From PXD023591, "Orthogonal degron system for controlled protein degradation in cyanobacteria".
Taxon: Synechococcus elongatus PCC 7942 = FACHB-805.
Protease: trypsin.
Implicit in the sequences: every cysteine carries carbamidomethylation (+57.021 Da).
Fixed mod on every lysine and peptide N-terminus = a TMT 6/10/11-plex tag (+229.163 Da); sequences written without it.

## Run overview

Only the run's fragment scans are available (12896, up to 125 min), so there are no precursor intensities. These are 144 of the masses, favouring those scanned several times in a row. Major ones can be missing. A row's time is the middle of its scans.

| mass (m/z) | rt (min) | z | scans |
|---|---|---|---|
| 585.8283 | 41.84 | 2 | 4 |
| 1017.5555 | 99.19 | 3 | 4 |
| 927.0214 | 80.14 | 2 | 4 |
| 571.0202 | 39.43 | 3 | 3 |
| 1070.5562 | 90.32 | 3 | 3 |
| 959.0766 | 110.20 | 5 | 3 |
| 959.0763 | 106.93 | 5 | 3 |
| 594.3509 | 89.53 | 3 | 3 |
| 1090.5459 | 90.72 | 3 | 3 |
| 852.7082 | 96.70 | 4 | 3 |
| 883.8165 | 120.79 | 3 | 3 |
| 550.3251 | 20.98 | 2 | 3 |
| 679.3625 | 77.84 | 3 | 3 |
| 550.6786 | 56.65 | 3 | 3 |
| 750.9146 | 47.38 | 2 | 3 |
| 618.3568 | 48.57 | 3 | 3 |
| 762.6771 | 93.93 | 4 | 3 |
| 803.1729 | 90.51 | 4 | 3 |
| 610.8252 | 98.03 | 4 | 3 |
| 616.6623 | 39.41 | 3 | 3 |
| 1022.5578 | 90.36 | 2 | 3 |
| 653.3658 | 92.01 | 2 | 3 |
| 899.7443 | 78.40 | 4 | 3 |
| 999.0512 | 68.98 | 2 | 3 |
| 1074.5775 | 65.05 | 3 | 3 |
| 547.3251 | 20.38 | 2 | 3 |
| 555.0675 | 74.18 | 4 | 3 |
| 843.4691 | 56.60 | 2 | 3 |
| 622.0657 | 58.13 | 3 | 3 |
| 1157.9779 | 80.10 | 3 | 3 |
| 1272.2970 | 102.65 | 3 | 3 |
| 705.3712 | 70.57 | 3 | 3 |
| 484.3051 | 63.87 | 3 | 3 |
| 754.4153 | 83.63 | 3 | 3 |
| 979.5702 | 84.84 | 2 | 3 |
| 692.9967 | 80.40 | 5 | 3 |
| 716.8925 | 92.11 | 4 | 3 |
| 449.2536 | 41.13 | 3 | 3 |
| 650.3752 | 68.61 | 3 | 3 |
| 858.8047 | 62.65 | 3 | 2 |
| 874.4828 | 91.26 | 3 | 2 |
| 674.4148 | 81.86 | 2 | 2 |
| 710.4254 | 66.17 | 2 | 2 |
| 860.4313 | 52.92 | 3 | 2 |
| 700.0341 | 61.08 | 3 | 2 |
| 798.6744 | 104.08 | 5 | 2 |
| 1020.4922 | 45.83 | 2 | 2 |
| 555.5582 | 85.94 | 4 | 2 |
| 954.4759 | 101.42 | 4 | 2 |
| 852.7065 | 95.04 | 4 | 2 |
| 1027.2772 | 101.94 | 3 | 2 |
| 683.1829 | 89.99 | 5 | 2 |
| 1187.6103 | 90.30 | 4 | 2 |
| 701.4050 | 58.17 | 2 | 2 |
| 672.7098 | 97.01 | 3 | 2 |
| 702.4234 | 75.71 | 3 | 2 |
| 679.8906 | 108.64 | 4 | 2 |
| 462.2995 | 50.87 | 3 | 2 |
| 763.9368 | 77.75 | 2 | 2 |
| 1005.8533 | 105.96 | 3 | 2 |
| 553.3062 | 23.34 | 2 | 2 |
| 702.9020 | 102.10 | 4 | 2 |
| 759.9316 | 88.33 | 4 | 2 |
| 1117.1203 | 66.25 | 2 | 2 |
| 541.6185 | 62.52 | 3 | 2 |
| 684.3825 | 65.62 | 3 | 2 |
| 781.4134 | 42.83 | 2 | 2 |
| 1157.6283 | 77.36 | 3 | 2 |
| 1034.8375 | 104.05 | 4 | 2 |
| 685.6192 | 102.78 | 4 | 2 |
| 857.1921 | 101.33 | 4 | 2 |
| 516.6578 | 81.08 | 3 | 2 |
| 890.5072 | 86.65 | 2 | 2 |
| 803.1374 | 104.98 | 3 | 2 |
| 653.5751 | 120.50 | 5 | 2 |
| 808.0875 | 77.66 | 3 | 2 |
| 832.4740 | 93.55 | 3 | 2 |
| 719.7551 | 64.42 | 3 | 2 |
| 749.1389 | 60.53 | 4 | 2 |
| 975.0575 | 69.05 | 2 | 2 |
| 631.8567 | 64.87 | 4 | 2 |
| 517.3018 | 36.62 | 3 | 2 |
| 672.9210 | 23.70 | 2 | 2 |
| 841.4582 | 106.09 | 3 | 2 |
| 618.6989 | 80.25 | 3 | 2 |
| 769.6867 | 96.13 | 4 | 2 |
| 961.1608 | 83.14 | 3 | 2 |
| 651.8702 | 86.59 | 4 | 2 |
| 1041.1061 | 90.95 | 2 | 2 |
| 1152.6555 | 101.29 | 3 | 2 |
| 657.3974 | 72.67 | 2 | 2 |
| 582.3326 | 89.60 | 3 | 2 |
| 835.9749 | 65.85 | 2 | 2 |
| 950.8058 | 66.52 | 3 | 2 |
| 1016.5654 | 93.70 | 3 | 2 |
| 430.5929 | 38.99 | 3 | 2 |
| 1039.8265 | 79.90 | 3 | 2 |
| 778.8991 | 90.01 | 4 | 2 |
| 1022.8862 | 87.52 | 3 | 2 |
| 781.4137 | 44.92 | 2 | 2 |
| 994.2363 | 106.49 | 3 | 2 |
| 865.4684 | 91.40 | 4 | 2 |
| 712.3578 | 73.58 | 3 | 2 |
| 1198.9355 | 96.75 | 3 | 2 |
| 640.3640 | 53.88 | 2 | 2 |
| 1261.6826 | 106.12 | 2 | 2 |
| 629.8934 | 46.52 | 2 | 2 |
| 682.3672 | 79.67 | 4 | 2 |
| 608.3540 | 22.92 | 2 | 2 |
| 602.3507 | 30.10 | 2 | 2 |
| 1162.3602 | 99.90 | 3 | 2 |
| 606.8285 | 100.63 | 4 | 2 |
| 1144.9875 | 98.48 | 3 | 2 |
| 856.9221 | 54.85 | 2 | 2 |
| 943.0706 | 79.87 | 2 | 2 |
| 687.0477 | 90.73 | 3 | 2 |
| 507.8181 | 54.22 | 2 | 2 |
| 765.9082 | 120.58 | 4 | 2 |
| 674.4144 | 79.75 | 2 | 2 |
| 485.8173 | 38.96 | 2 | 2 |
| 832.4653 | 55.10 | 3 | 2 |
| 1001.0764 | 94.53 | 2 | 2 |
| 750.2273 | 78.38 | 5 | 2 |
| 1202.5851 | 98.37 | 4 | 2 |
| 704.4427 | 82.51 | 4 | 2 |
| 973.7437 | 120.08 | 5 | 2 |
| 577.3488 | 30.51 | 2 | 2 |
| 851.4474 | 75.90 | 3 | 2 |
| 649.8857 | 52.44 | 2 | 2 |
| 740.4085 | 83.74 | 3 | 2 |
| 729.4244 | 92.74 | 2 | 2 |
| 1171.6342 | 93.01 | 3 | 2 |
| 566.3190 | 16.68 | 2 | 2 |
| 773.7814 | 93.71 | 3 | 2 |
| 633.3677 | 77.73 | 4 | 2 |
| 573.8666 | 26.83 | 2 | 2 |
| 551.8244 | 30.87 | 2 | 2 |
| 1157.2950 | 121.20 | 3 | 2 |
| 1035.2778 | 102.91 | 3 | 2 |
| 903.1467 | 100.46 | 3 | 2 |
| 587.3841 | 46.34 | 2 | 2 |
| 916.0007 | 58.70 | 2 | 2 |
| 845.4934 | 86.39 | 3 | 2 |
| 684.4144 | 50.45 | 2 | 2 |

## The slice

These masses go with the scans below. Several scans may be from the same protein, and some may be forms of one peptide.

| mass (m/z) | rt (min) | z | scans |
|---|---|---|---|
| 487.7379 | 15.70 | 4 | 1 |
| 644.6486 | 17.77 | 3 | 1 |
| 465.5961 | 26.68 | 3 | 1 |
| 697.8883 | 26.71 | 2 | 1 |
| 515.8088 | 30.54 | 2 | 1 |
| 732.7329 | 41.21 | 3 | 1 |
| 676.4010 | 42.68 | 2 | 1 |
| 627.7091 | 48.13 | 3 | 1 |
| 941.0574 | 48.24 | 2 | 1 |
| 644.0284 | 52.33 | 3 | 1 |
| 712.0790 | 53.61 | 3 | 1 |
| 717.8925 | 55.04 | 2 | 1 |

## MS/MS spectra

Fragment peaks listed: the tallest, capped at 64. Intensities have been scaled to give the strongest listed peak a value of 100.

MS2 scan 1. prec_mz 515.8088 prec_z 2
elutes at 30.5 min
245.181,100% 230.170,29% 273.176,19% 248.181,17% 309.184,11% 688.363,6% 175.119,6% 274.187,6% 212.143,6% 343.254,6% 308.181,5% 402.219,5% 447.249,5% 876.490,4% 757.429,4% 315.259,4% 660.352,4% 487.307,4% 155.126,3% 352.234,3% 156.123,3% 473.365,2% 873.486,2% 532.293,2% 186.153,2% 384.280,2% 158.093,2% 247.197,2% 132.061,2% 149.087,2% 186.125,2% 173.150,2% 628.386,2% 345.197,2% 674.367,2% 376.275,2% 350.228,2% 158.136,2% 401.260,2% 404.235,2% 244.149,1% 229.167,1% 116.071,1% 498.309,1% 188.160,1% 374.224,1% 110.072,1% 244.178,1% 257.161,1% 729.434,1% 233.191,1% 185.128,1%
Peak assignments: 230.170 (whole tag), 688.363 (y6), 175.119 (y1), 274.187 (y2), 343.254 (b1), 757.429 (b5), 315.259 (a1), 158.093 (y1-NH3), 628.386 (b4), 257.161 (y2-NH3), 729.434 (a5)
Ranked matches:
1) LPSTEVR, strong
Protein: Large ribosomal subunit protein uL2 (rplB, Q31L10)

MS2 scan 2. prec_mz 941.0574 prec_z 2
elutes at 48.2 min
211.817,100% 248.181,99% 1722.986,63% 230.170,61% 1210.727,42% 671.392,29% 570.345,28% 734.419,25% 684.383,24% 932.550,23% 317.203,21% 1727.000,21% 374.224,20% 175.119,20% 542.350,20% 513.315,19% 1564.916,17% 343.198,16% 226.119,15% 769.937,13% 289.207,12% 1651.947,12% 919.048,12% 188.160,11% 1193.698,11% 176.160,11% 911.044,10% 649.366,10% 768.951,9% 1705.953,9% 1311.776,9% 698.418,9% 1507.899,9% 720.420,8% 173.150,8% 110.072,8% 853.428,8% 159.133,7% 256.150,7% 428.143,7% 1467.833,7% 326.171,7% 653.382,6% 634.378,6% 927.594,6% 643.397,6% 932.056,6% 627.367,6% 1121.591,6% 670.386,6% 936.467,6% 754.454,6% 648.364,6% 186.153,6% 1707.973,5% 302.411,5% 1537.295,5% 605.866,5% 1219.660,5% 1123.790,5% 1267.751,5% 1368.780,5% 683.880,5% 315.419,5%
Peak assignments: 230.170 (whole tag), 1210.727 (y9), 671.392 (b5), 570.345 (b4), 932.550 (precursor-NH3(2+)), 317.203 (b1), 374.224 (b2), 175.119 (y1), 542.350 (a4), 513.315 (y5), 1564.916 (y13), 289.207 (a1), 1193.698 (y9-NH3), 768.951 (b11(2+)), 1311.776 (y10), 698.418 (int(PWGK)), 1507.899 (y12), 653.382 (b5-H2O), 927.594 (y7), 643.397 (a5), 932.056 (precursor-H2O(2+)), 754.454 (y12(2+)), 605.866 (y9(2+))
Ranked matches:
1) SGPVTPWGKPALGR, very strong
Protein: Large ribosomal subunit protein uL2 (rplB, Q31L10)

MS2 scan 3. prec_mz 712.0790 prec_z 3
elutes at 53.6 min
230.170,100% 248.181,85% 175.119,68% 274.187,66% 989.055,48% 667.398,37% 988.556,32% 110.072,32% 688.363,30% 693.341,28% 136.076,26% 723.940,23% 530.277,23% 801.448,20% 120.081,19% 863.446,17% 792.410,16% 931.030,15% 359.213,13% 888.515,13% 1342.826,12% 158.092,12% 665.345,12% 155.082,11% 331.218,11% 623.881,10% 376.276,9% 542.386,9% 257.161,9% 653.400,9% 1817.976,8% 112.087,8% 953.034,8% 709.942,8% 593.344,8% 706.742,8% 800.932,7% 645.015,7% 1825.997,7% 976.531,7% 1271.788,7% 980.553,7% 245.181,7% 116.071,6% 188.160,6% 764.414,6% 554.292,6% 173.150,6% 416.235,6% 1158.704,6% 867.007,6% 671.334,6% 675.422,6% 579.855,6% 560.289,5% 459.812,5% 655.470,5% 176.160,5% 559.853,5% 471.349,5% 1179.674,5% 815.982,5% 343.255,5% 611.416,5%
Against scan 1, the neutral mass is about 1103.61 Da heavier. Recurring here: that scan's y1, y2 and y6.
Peak assignments: 230.170 (whole tag), 175.119 (y1), 274.187 (y2), 667.398 (b8(2+)), 688.363 (y6), 693.341 (b4), 136.076 (immonium Y), 723.940 (b9(2+)), 530.277 (b3), 801.448 (y7), 863.446 (b6), 792.410 (b5), 931.030 (b13(2+)), 359.213 (b1), 888.515 (y14(2+)), 1342.826 (y10), 158.092 (y1-NH3), 665.345 (a4), 331.218 (a1), 542.386 (int(ALK)), 257.161 (y2-NH3), 112.087 (immonium R-NH3), 976.531 (b7), 1271.788 (y9), 980.553 (b14(2+)), 764.414 (a5), 416.235 (b2), 1158.704 (y8), 671.334 (y6-NH3), 579.855 (y8(2+)), 655.470 (int(ALKL)), 471.349 (int(LK)), 815.982 (b11(2+))
Ranked matches:
1) EGNYVALKLPSTEVR, very strong
Protein: Large ribosomal subunit protein uL2 (rplB, Q31L10)

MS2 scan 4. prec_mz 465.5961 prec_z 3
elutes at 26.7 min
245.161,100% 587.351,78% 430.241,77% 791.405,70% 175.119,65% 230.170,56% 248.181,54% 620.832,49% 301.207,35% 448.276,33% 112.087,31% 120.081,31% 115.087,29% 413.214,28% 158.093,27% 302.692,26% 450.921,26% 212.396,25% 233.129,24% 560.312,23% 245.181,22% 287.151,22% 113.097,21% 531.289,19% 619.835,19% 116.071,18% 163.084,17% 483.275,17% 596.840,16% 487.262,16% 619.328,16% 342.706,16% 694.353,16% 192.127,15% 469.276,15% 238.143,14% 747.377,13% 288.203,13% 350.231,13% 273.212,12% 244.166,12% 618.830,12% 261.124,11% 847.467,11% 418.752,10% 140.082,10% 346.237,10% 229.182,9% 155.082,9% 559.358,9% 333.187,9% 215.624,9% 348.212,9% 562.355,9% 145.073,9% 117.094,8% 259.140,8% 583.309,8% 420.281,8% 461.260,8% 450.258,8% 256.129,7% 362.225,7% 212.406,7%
Peak assignments: 587.351 (b3-NH3), 430.241 (y4), 791.405 (y7), 175.119 (y1), 230.170 (whole tag), 301.207 (b1), 448.276 (b2), 112.087 (immonium R-NH3), 120.081 (immonium F), 413.214 (y4-NH3), 158.093 (y1-NH3), 302.692 (b3(2+)), 233.129 (int(PY-CO)), 560.312 (b8(2+)), 531.289 (y5), 483.275 (b6(2+)), 342.706 (b4-NH3(2+)), 694.353 (y6), 273.212 (a1), 261.124 (int(PY)), 847.467 (b5-NH3), 155.082 (int(PG)), 333.187 (y3), 215.624 (y4(2+)), 259.140 (y2-NH3), 420.281 (a2), 256.129 (int(TPG))
Ranked matches:
1) AFRPYTPGTR, very strong
Protein: Large ribosomal subunit protein uL2 (rplB, Q31L10)

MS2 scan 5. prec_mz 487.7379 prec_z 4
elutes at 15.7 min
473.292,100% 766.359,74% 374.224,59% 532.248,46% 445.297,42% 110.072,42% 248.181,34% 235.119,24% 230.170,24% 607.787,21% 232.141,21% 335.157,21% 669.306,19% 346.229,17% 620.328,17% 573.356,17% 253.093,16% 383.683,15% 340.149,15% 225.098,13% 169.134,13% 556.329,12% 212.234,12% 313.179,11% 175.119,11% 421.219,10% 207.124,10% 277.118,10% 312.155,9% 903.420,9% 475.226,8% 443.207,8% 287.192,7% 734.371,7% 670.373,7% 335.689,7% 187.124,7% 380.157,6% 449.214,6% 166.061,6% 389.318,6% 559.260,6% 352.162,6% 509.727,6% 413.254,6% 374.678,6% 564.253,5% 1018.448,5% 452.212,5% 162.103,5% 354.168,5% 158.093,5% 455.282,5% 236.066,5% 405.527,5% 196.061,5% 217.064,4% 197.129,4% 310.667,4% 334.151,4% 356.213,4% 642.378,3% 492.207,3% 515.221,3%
Peak assignments: 473.292 (b3), 766.359 (y8), 374.224 (b2), 532.248 (y6), 445.297 (a3), 110.072 (immonium H), 235.119 (int(HP)), 230.170 (whole tag), 607.787 (y12(2+)), 232.141 (y2), 335.157 (y7(2+)), 669.306 (y7), 346.229 (a2), 620.328 (b4), 253.093 (int(DH)), 383.683 (y8(2+)), 340.149 (y10(3+)), 225.098 (int(DH-CO)), 169.134 (int(PV-CO)), 556.329 (b4-CH4SO), 175.119 (y1), 207.124 (int(HP-CO)), 312.155 (int(PVD)), 903.420 (y9), 475.226 (y5), 443.207 (y9-H2O(2+)), 287.192 (b1), 734.371 (b5), 670.373 (b5-CH4SO), 449.214 (int(PVDH)), 559.260 (y11(2+)), 352.162 (int(VDH)), 509.727 (y10(2+)), 374.678 (y8-H2O(2+)), 1018.448 (y10), 452.212 (y9(2+)), 158.093 (y1-NH3), 455.282 (b3-H2O), 405.527 (y12(3+)), 197.129 (int(PV)), 356.213 (b2-H2O), 515.221 (y6-NH3)
Ranked matches:
1) GSVM[Oxidation]NPVDHPHGGGEGR, very strong
Protein: Large ribosomal subunit protein uL2 (rplB, Q31L10)

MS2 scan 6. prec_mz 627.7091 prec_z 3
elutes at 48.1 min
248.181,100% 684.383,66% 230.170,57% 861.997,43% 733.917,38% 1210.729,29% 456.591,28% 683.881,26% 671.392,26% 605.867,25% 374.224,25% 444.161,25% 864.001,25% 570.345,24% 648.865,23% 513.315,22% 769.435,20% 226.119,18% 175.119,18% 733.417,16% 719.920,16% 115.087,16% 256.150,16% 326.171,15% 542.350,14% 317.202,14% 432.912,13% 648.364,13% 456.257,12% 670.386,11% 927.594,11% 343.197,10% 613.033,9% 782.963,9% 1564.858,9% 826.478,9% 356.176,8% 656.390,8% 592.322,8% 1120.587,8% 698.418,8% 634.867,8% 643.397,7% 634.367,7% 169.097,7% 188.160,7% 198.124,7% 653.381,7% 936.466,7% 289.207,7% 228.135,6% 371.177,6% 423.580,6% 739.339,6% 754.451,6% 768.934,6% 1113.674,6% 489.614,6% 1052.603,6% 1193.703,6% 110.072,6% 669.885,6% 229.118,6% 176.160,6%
Same neutral mass as scan 2, in a different charge state and at about the same time. Recurring here: that scan's b4, b5, y1, y5, y7, y9, y9(2+) and y12(2+).
Peak assignments: 230.170 (whole tag), 1210.729 (y9), 671.392 (b5), 605.867 (y9(2+)), 374.224 (b2), 570.345 (b4), 513.315 (y5), 175.119 (y1), 542.350 (a4), 317.202 (b1), 927.594 (y7), 782.963 (y13(2+)), 656.390 (y10(2+)), 698.418 (int(PWGK)), 643.397 (a5), 653.381 (b5-H2O), 289.207 (a1), 754.451 (y12(2+)), 1113.674 (y8), 1193.703 (y9-NH3)
Ranked matches:
1) SGPVTPWGKPALGR, very strong
Protein: Large ribosomal subunit protein uL2 (rplB, Q31L10)

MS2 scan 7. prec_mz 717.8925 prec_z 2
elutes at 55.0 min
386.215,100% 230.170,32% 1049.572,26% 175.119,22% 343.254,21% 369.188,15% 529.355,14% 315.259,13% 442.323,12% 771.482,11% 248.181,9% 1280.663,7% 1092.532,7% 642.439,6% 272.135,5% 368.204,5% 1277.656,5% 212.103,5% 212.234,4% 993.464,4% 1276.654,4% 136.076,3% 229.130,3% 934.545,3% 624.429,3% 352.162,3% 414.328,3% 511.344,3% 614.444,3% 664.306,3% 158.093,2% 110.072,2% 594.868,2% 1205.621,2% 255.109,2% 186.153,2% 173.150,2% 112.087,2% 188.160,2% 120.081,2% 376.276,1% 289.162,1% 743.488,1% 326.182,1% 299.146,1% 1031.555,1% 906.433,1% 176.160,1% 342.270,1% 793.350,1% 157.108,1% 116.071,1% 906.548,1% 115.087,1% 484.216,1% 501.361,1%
Peak assignments: 386.215 (y3), 230.170 (whole tag), 1049.572 (b7), 175.119 (y1), 343.254 (b1), 369.188 (y3-NH3), 529.355 (b3), 315.259 (a1), 442.323 (b2), 771.482 (b5), 1092.532 (y9), 642.439 (b4), 272.135 (y2-NH3), 368.204 (y3-H2O), 212.103 (int(PN)), 993.464 (y8), 136.076 (immonium Y), 934.545 (b6), 624.429 (b4-H2O), 414.328 (a2), 511.344 (b3-H2O), 614.444 (a4), 664.306 (y5), 158.093 (y1-NH3), 112.087 (immonium R-NH3), 289.162 (y2), 743.488 (a5), 1031.555 (b7-H2O), 906.433 (y7), 793.350 (y6), 157.108 (y1-H2O), 906.548 (a6), 484.216 (y4-NH3), 501.361 (a3)
Ranked matches:
1) IVSIEYDPNR, very strong
Protein: Large ribosomal subunit protein uL2 (rplB, Q31L10)

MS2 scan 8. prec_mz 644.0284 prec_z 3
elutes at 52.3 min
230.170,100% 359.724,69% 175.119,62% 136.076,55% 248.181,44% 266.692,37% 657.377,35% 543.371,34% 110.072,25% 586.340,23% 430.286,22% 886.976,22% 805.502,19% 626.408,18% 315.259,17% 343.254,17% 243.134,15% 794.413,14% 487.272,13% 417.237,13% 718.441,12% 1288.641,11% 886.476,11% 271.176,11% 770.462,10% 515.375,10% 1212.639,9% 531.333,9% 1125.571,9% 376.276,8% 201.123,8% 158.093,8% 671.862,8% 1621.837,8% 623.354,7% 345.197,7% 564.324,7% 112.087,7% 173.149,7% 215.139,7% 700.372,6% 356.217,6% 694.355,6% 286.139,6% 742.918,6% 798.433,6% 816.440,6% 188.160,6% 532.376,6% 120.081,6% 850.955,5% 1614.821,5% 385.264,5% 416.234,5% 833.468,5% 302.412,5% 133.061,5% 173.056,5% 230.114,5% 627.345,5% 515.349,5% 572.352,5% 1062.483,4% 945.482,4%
Peak assignments: 230.170 (whole tag), 359.724 (y4(2+)), 175.119 (y1), 136.076 (immonium Y), 266.692 (y2(2+)), 543.371 (b3), 430.286 (b2), 805.502 (b5), 315.259 (a1), 343.254 (b1), 794.413 (y11(2+)), 417.237 (y5(2+)), 718.441 (y4), 1288.641 (y8), 515.375 (a3), 1212.639 (b8), 1125.571 (y7), 201.123 (int(SL)), 158.093 (y1-NH3), 112.087 (immonium R-NH3), 694.355 (y9(2+)), 816.440 (y5-NH3), 532.376 (y2), 833.468 (y5), 173.056 (int(DG)), 515.349 (y2-NH3), 945.482 (y6-NH3)
Ranked matches:
1) ISLVYYEDGEKR, very strong
Protein: Large ribosomal subunit protein uL2 (rplB, Q31L10)

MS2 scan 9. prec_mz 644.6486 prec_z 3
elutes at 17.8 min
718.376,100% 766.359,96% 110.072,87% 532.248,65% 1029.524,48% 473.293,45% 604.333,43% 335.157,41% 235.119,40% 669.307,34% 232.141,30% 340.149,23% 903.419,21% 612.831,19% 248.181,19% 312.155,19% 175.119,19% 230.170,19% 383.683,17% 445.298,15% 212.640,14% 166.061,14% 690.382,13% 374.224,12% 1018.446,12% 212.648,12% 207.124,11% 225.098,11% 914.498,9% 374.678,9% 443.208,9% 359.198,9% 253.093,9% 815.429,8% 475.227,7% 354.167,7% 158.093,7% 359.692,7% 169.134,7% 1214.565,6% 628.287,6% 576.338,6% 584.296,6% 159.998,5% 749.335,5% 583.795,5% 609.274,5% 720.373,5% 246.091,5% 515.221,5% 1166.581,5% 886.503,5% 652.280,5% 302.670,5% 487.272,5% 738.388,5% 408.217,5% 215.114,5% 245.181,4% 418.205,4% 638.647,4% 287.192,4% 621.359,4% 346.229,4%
Compared with scan 5, the neutral mass is about 16.00 Da lighter. The peaks in common include scan 5's y5, y6, y7, y7(2+), y8, y8(2+), y9 and y10. Moved by the same mass: that scan's b4 to 604.333, b5 to 718.376.
Peak assignments: 718.376 (b5), 766.359 (y8), 110.072 (immonium H), 532.248 (y6), 1029.524 (b8), 473.293 (b3), 604.333 (b4), 335.157 (y7(2+)), 235.119 (int(HP)), 669.307 (y7), 232.141 (y2), 903.419 (y9), 312.155 (int(PVD)), 175.119 (y1), 230.170 (whole tag), 383.683 (y8(2+)), 445.298 (a3), 690.382 (a5), 374.224 (b2), 1018.446 (y10), 207.124 (int(HP-CO)), 225.098 (int(DH-CO)), 914.498 (b7), 374.678 (y8-H2O(2+)), 443.208 (y9-H2O(2+)), 253.093 (int(DH)), 815.429 (b6), 475.227 (y5), 158.093 (y1-NH3), 1214.565 (y12), 576.338 (a4), 584.296 (b9(2+) 13C), 749.335 (y8-NH3), 583.795 (b9(2+)), 246.091 (int(MN)), 515.221 (y6-NH3), 1166.581 (b9), 886.503 (a7), 652.280 (y7-NH3), 215.114 (y2-NH3), 418.205 (y4), 638.647 (precursor-H2O(3+)), 287.192 (b1), 346.229 (a2)
Ranked matches:
1) GSVMNPVDHPHGGGEGR, very strong
Protein: Large ribosomal subunit protein uL2 (rplB, Q31L10)

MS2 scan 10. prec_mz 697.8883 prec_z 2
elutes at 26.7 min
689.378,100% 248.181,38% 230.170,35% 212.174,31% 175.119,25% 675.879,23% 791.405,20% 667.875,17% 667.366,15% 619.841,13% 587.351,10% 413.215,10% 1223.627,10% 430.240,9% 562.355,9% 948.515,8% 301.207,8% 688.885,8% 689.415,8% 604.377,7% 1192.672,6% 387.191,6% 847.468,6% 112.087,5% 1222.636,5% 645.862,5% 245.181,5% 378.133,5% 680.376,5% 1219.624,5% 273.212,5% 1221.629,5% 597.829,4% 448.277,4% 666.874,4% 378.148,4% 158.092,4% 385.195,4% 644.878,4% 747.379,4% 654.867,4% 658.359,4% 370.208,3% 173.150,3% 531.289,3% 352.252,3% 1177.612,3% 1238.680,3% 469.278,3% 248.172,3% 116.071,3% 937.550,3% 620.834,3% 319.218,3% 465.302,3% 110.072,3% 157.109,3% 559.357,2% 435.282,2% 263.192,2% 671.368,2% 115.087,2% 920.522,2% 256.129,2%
Same neutral mass as scan 4, at another charge and at about the same time. Recurring here: that scan's b1, b2, y1, y4, y5 and y7.
Peak assignments: 689.378 (precursor-NH3(2+)), 230.170 (whole tag), 175.119 (y1), 791.405 (y7), 587.351 (b3-NH3), 413.215 (y4-NH3), 430.240 (y4), 948.515 (b6-NH3), 301.207 (b1), 688.885 (precursor-H2O(2+)), 604.377 (b3), 847.468 (b5-NH3), 112.087 (immonium R-NH3), 273.212 (a1), 448.277 (b2), 158.092 (y1-NH3), 531.289 (y5), 157.109 (y1-H2O), 256.129 (int(TPG))
Ranked matches:
1) AFRPYTPGTR, very strong
Protein: Large ribosomal subunit protein uL2 (rplB, Q31L10)

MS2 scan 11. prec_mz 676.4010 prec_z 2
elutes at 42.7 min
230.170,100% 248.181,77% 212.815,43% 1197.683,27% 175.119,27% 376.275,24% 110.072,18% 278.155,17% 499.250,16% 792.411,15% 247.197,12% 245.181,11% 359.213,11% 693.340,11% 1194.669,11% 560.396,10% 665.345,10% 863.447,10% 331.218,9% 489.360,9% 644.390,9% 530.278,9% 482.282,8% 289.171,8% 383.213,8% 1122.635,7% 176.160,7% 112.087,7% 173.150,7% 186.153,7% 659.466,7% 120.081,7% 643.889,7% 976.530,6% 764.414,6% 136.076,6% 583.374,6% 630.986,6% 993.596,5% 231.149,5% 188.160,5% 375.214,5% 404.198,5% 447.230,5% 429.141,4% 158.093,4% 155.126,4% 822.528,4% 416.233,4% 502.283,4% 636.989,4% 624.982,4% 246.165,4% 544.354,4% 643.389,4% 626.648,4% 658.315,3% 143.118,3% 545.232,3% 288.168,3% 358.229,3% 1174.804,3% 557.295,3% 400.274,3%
Against scan 3, this peptide measures about 782.43 Da lighter. Recurring here: that scan's b1, b2, b3, b4, b5, b6 and b7. Moved by the same mass: that scan's y8 to 376.275 (y1 here), y9 to 489.360 (y2 here), y10 to 560.396 (y3 here).
Peak assignments: 230.170 (whole tag), 376.275 (y1), 792.411 (b5), 359.213 (b1), 693.340 (b4), 560.396 (y3), 665.345 (a4), 863.447 (b6), 331.218 (a1), 489.360 (y2), 530.278 (b3), 659.466 (y4), 976.530 (b7), 764.414 (a5), 136.076 (immonium Y), 993.596 (y7), 822.528 (y5), 416.233 (b2), 502.283 (a3)
Ranked matches:
1) EGNYVALK, very strong
Protein: Large ribosomal subunit protein uL2 (rplB, Q31L10)

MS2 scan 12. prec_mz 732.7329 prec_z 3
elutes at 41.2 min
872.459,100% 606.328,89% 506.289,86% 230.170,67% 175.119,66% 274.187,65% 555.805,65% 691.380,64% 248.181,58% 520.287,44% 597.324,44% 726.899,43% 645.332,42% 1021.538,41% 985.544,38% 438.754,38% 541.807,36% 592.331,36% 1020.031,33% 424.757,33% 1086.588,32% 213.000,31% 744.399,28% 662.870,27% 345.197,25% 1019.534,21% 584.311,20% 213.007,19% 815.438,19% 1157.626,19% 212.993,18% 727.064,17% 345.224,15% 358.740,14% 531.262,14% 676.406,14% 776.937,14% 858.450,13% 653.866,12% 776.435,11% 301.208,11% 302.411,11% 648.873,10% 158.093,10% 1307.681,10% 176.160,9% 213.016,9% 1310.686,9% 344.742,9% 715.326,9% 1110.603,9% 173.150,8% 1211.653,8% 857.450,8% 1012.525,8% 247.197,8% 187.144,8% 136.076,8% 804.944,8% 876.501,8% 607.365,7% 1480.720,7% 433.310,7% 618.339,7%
Peak assignments: 872.459 (y9), 606.328 (b6(2+)), 230.170 (whole tag), 175.119 (y1), 274.187 (y2), 555.805 (b5(2+)), 691.380 (b8(2+)), 520.287 (b4(2+)), 597.324 (b6-H2O(2+)), 726.899 (b9(2+)), 645.332 (y6), 985.544 (y10), 438.754 (b3(2+)), 1086.588 (y11), 744.399 (y7), 662.870 (b7(2+)), 815.438 (y8), 1157.626 (y12), 727.064 (precursor-NH3(3+)), 358.740 (b2(2+)), 776.937 (b10(2+) 13C), 653.866 (b7-H2O(2+)), 776.435 (b10(2+)), 158.093 (y1-NH3), 1110.603 (b5), 1211.653 (b6), 136.076 (immonium Y), 804.944 (b11(2+)), 876.501 (b3), 1480.720 (y14)
Ranked matches:
1) KECYATIGAVGNAEVR, very strong
Protein: Large ribosomal subunit protein uL2 (rplB, Q31L10)

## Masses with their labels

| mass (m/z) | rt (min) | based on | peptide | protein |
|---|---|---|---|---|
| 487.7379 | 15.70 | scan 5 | GSVM[Oxidation]NPVDHPHGGGEGR | rplB |
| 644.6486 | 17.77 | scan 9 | GSVMNPVDHPHGGGEGR | rplB |
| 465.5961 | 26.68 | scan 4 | AFRPYTPGTR | rplB |
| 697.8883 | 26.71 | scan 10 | AFRPYTPGTR | rplB |
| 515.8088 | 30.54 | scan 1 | LPSTEVR | rplB |
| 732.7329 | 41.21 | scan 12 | KECYATIGAVGNAEVR | rplB |
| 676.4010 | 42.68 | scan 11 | EGNYVALK | rplB |
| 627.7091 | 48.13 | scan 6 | SGPVTPWGKPALGR | rplB |
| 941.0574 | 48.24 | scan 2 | SGPVTPWGKPALGR | rplB |
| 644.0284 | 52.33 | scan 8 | ISLVYYEDGEKR | rplB |
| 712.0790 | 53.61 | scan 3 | EGNYVALKLPSTEVR | rplB |
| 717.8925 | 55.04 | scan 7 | IVSIEYDPNR | rplB |

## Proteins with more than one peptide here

- Scans 1, 2, 3, 4, 5, 6, 7, 8, 9, 10, 11 and 12: 9 peptides of Large ribosomal subunit protein uL2 (rplB, Q31L10). These scans cover residues 5-14, 78-87, 91-102, 168-182, 186-201, 222-238 and 244-257 of its 287 residues.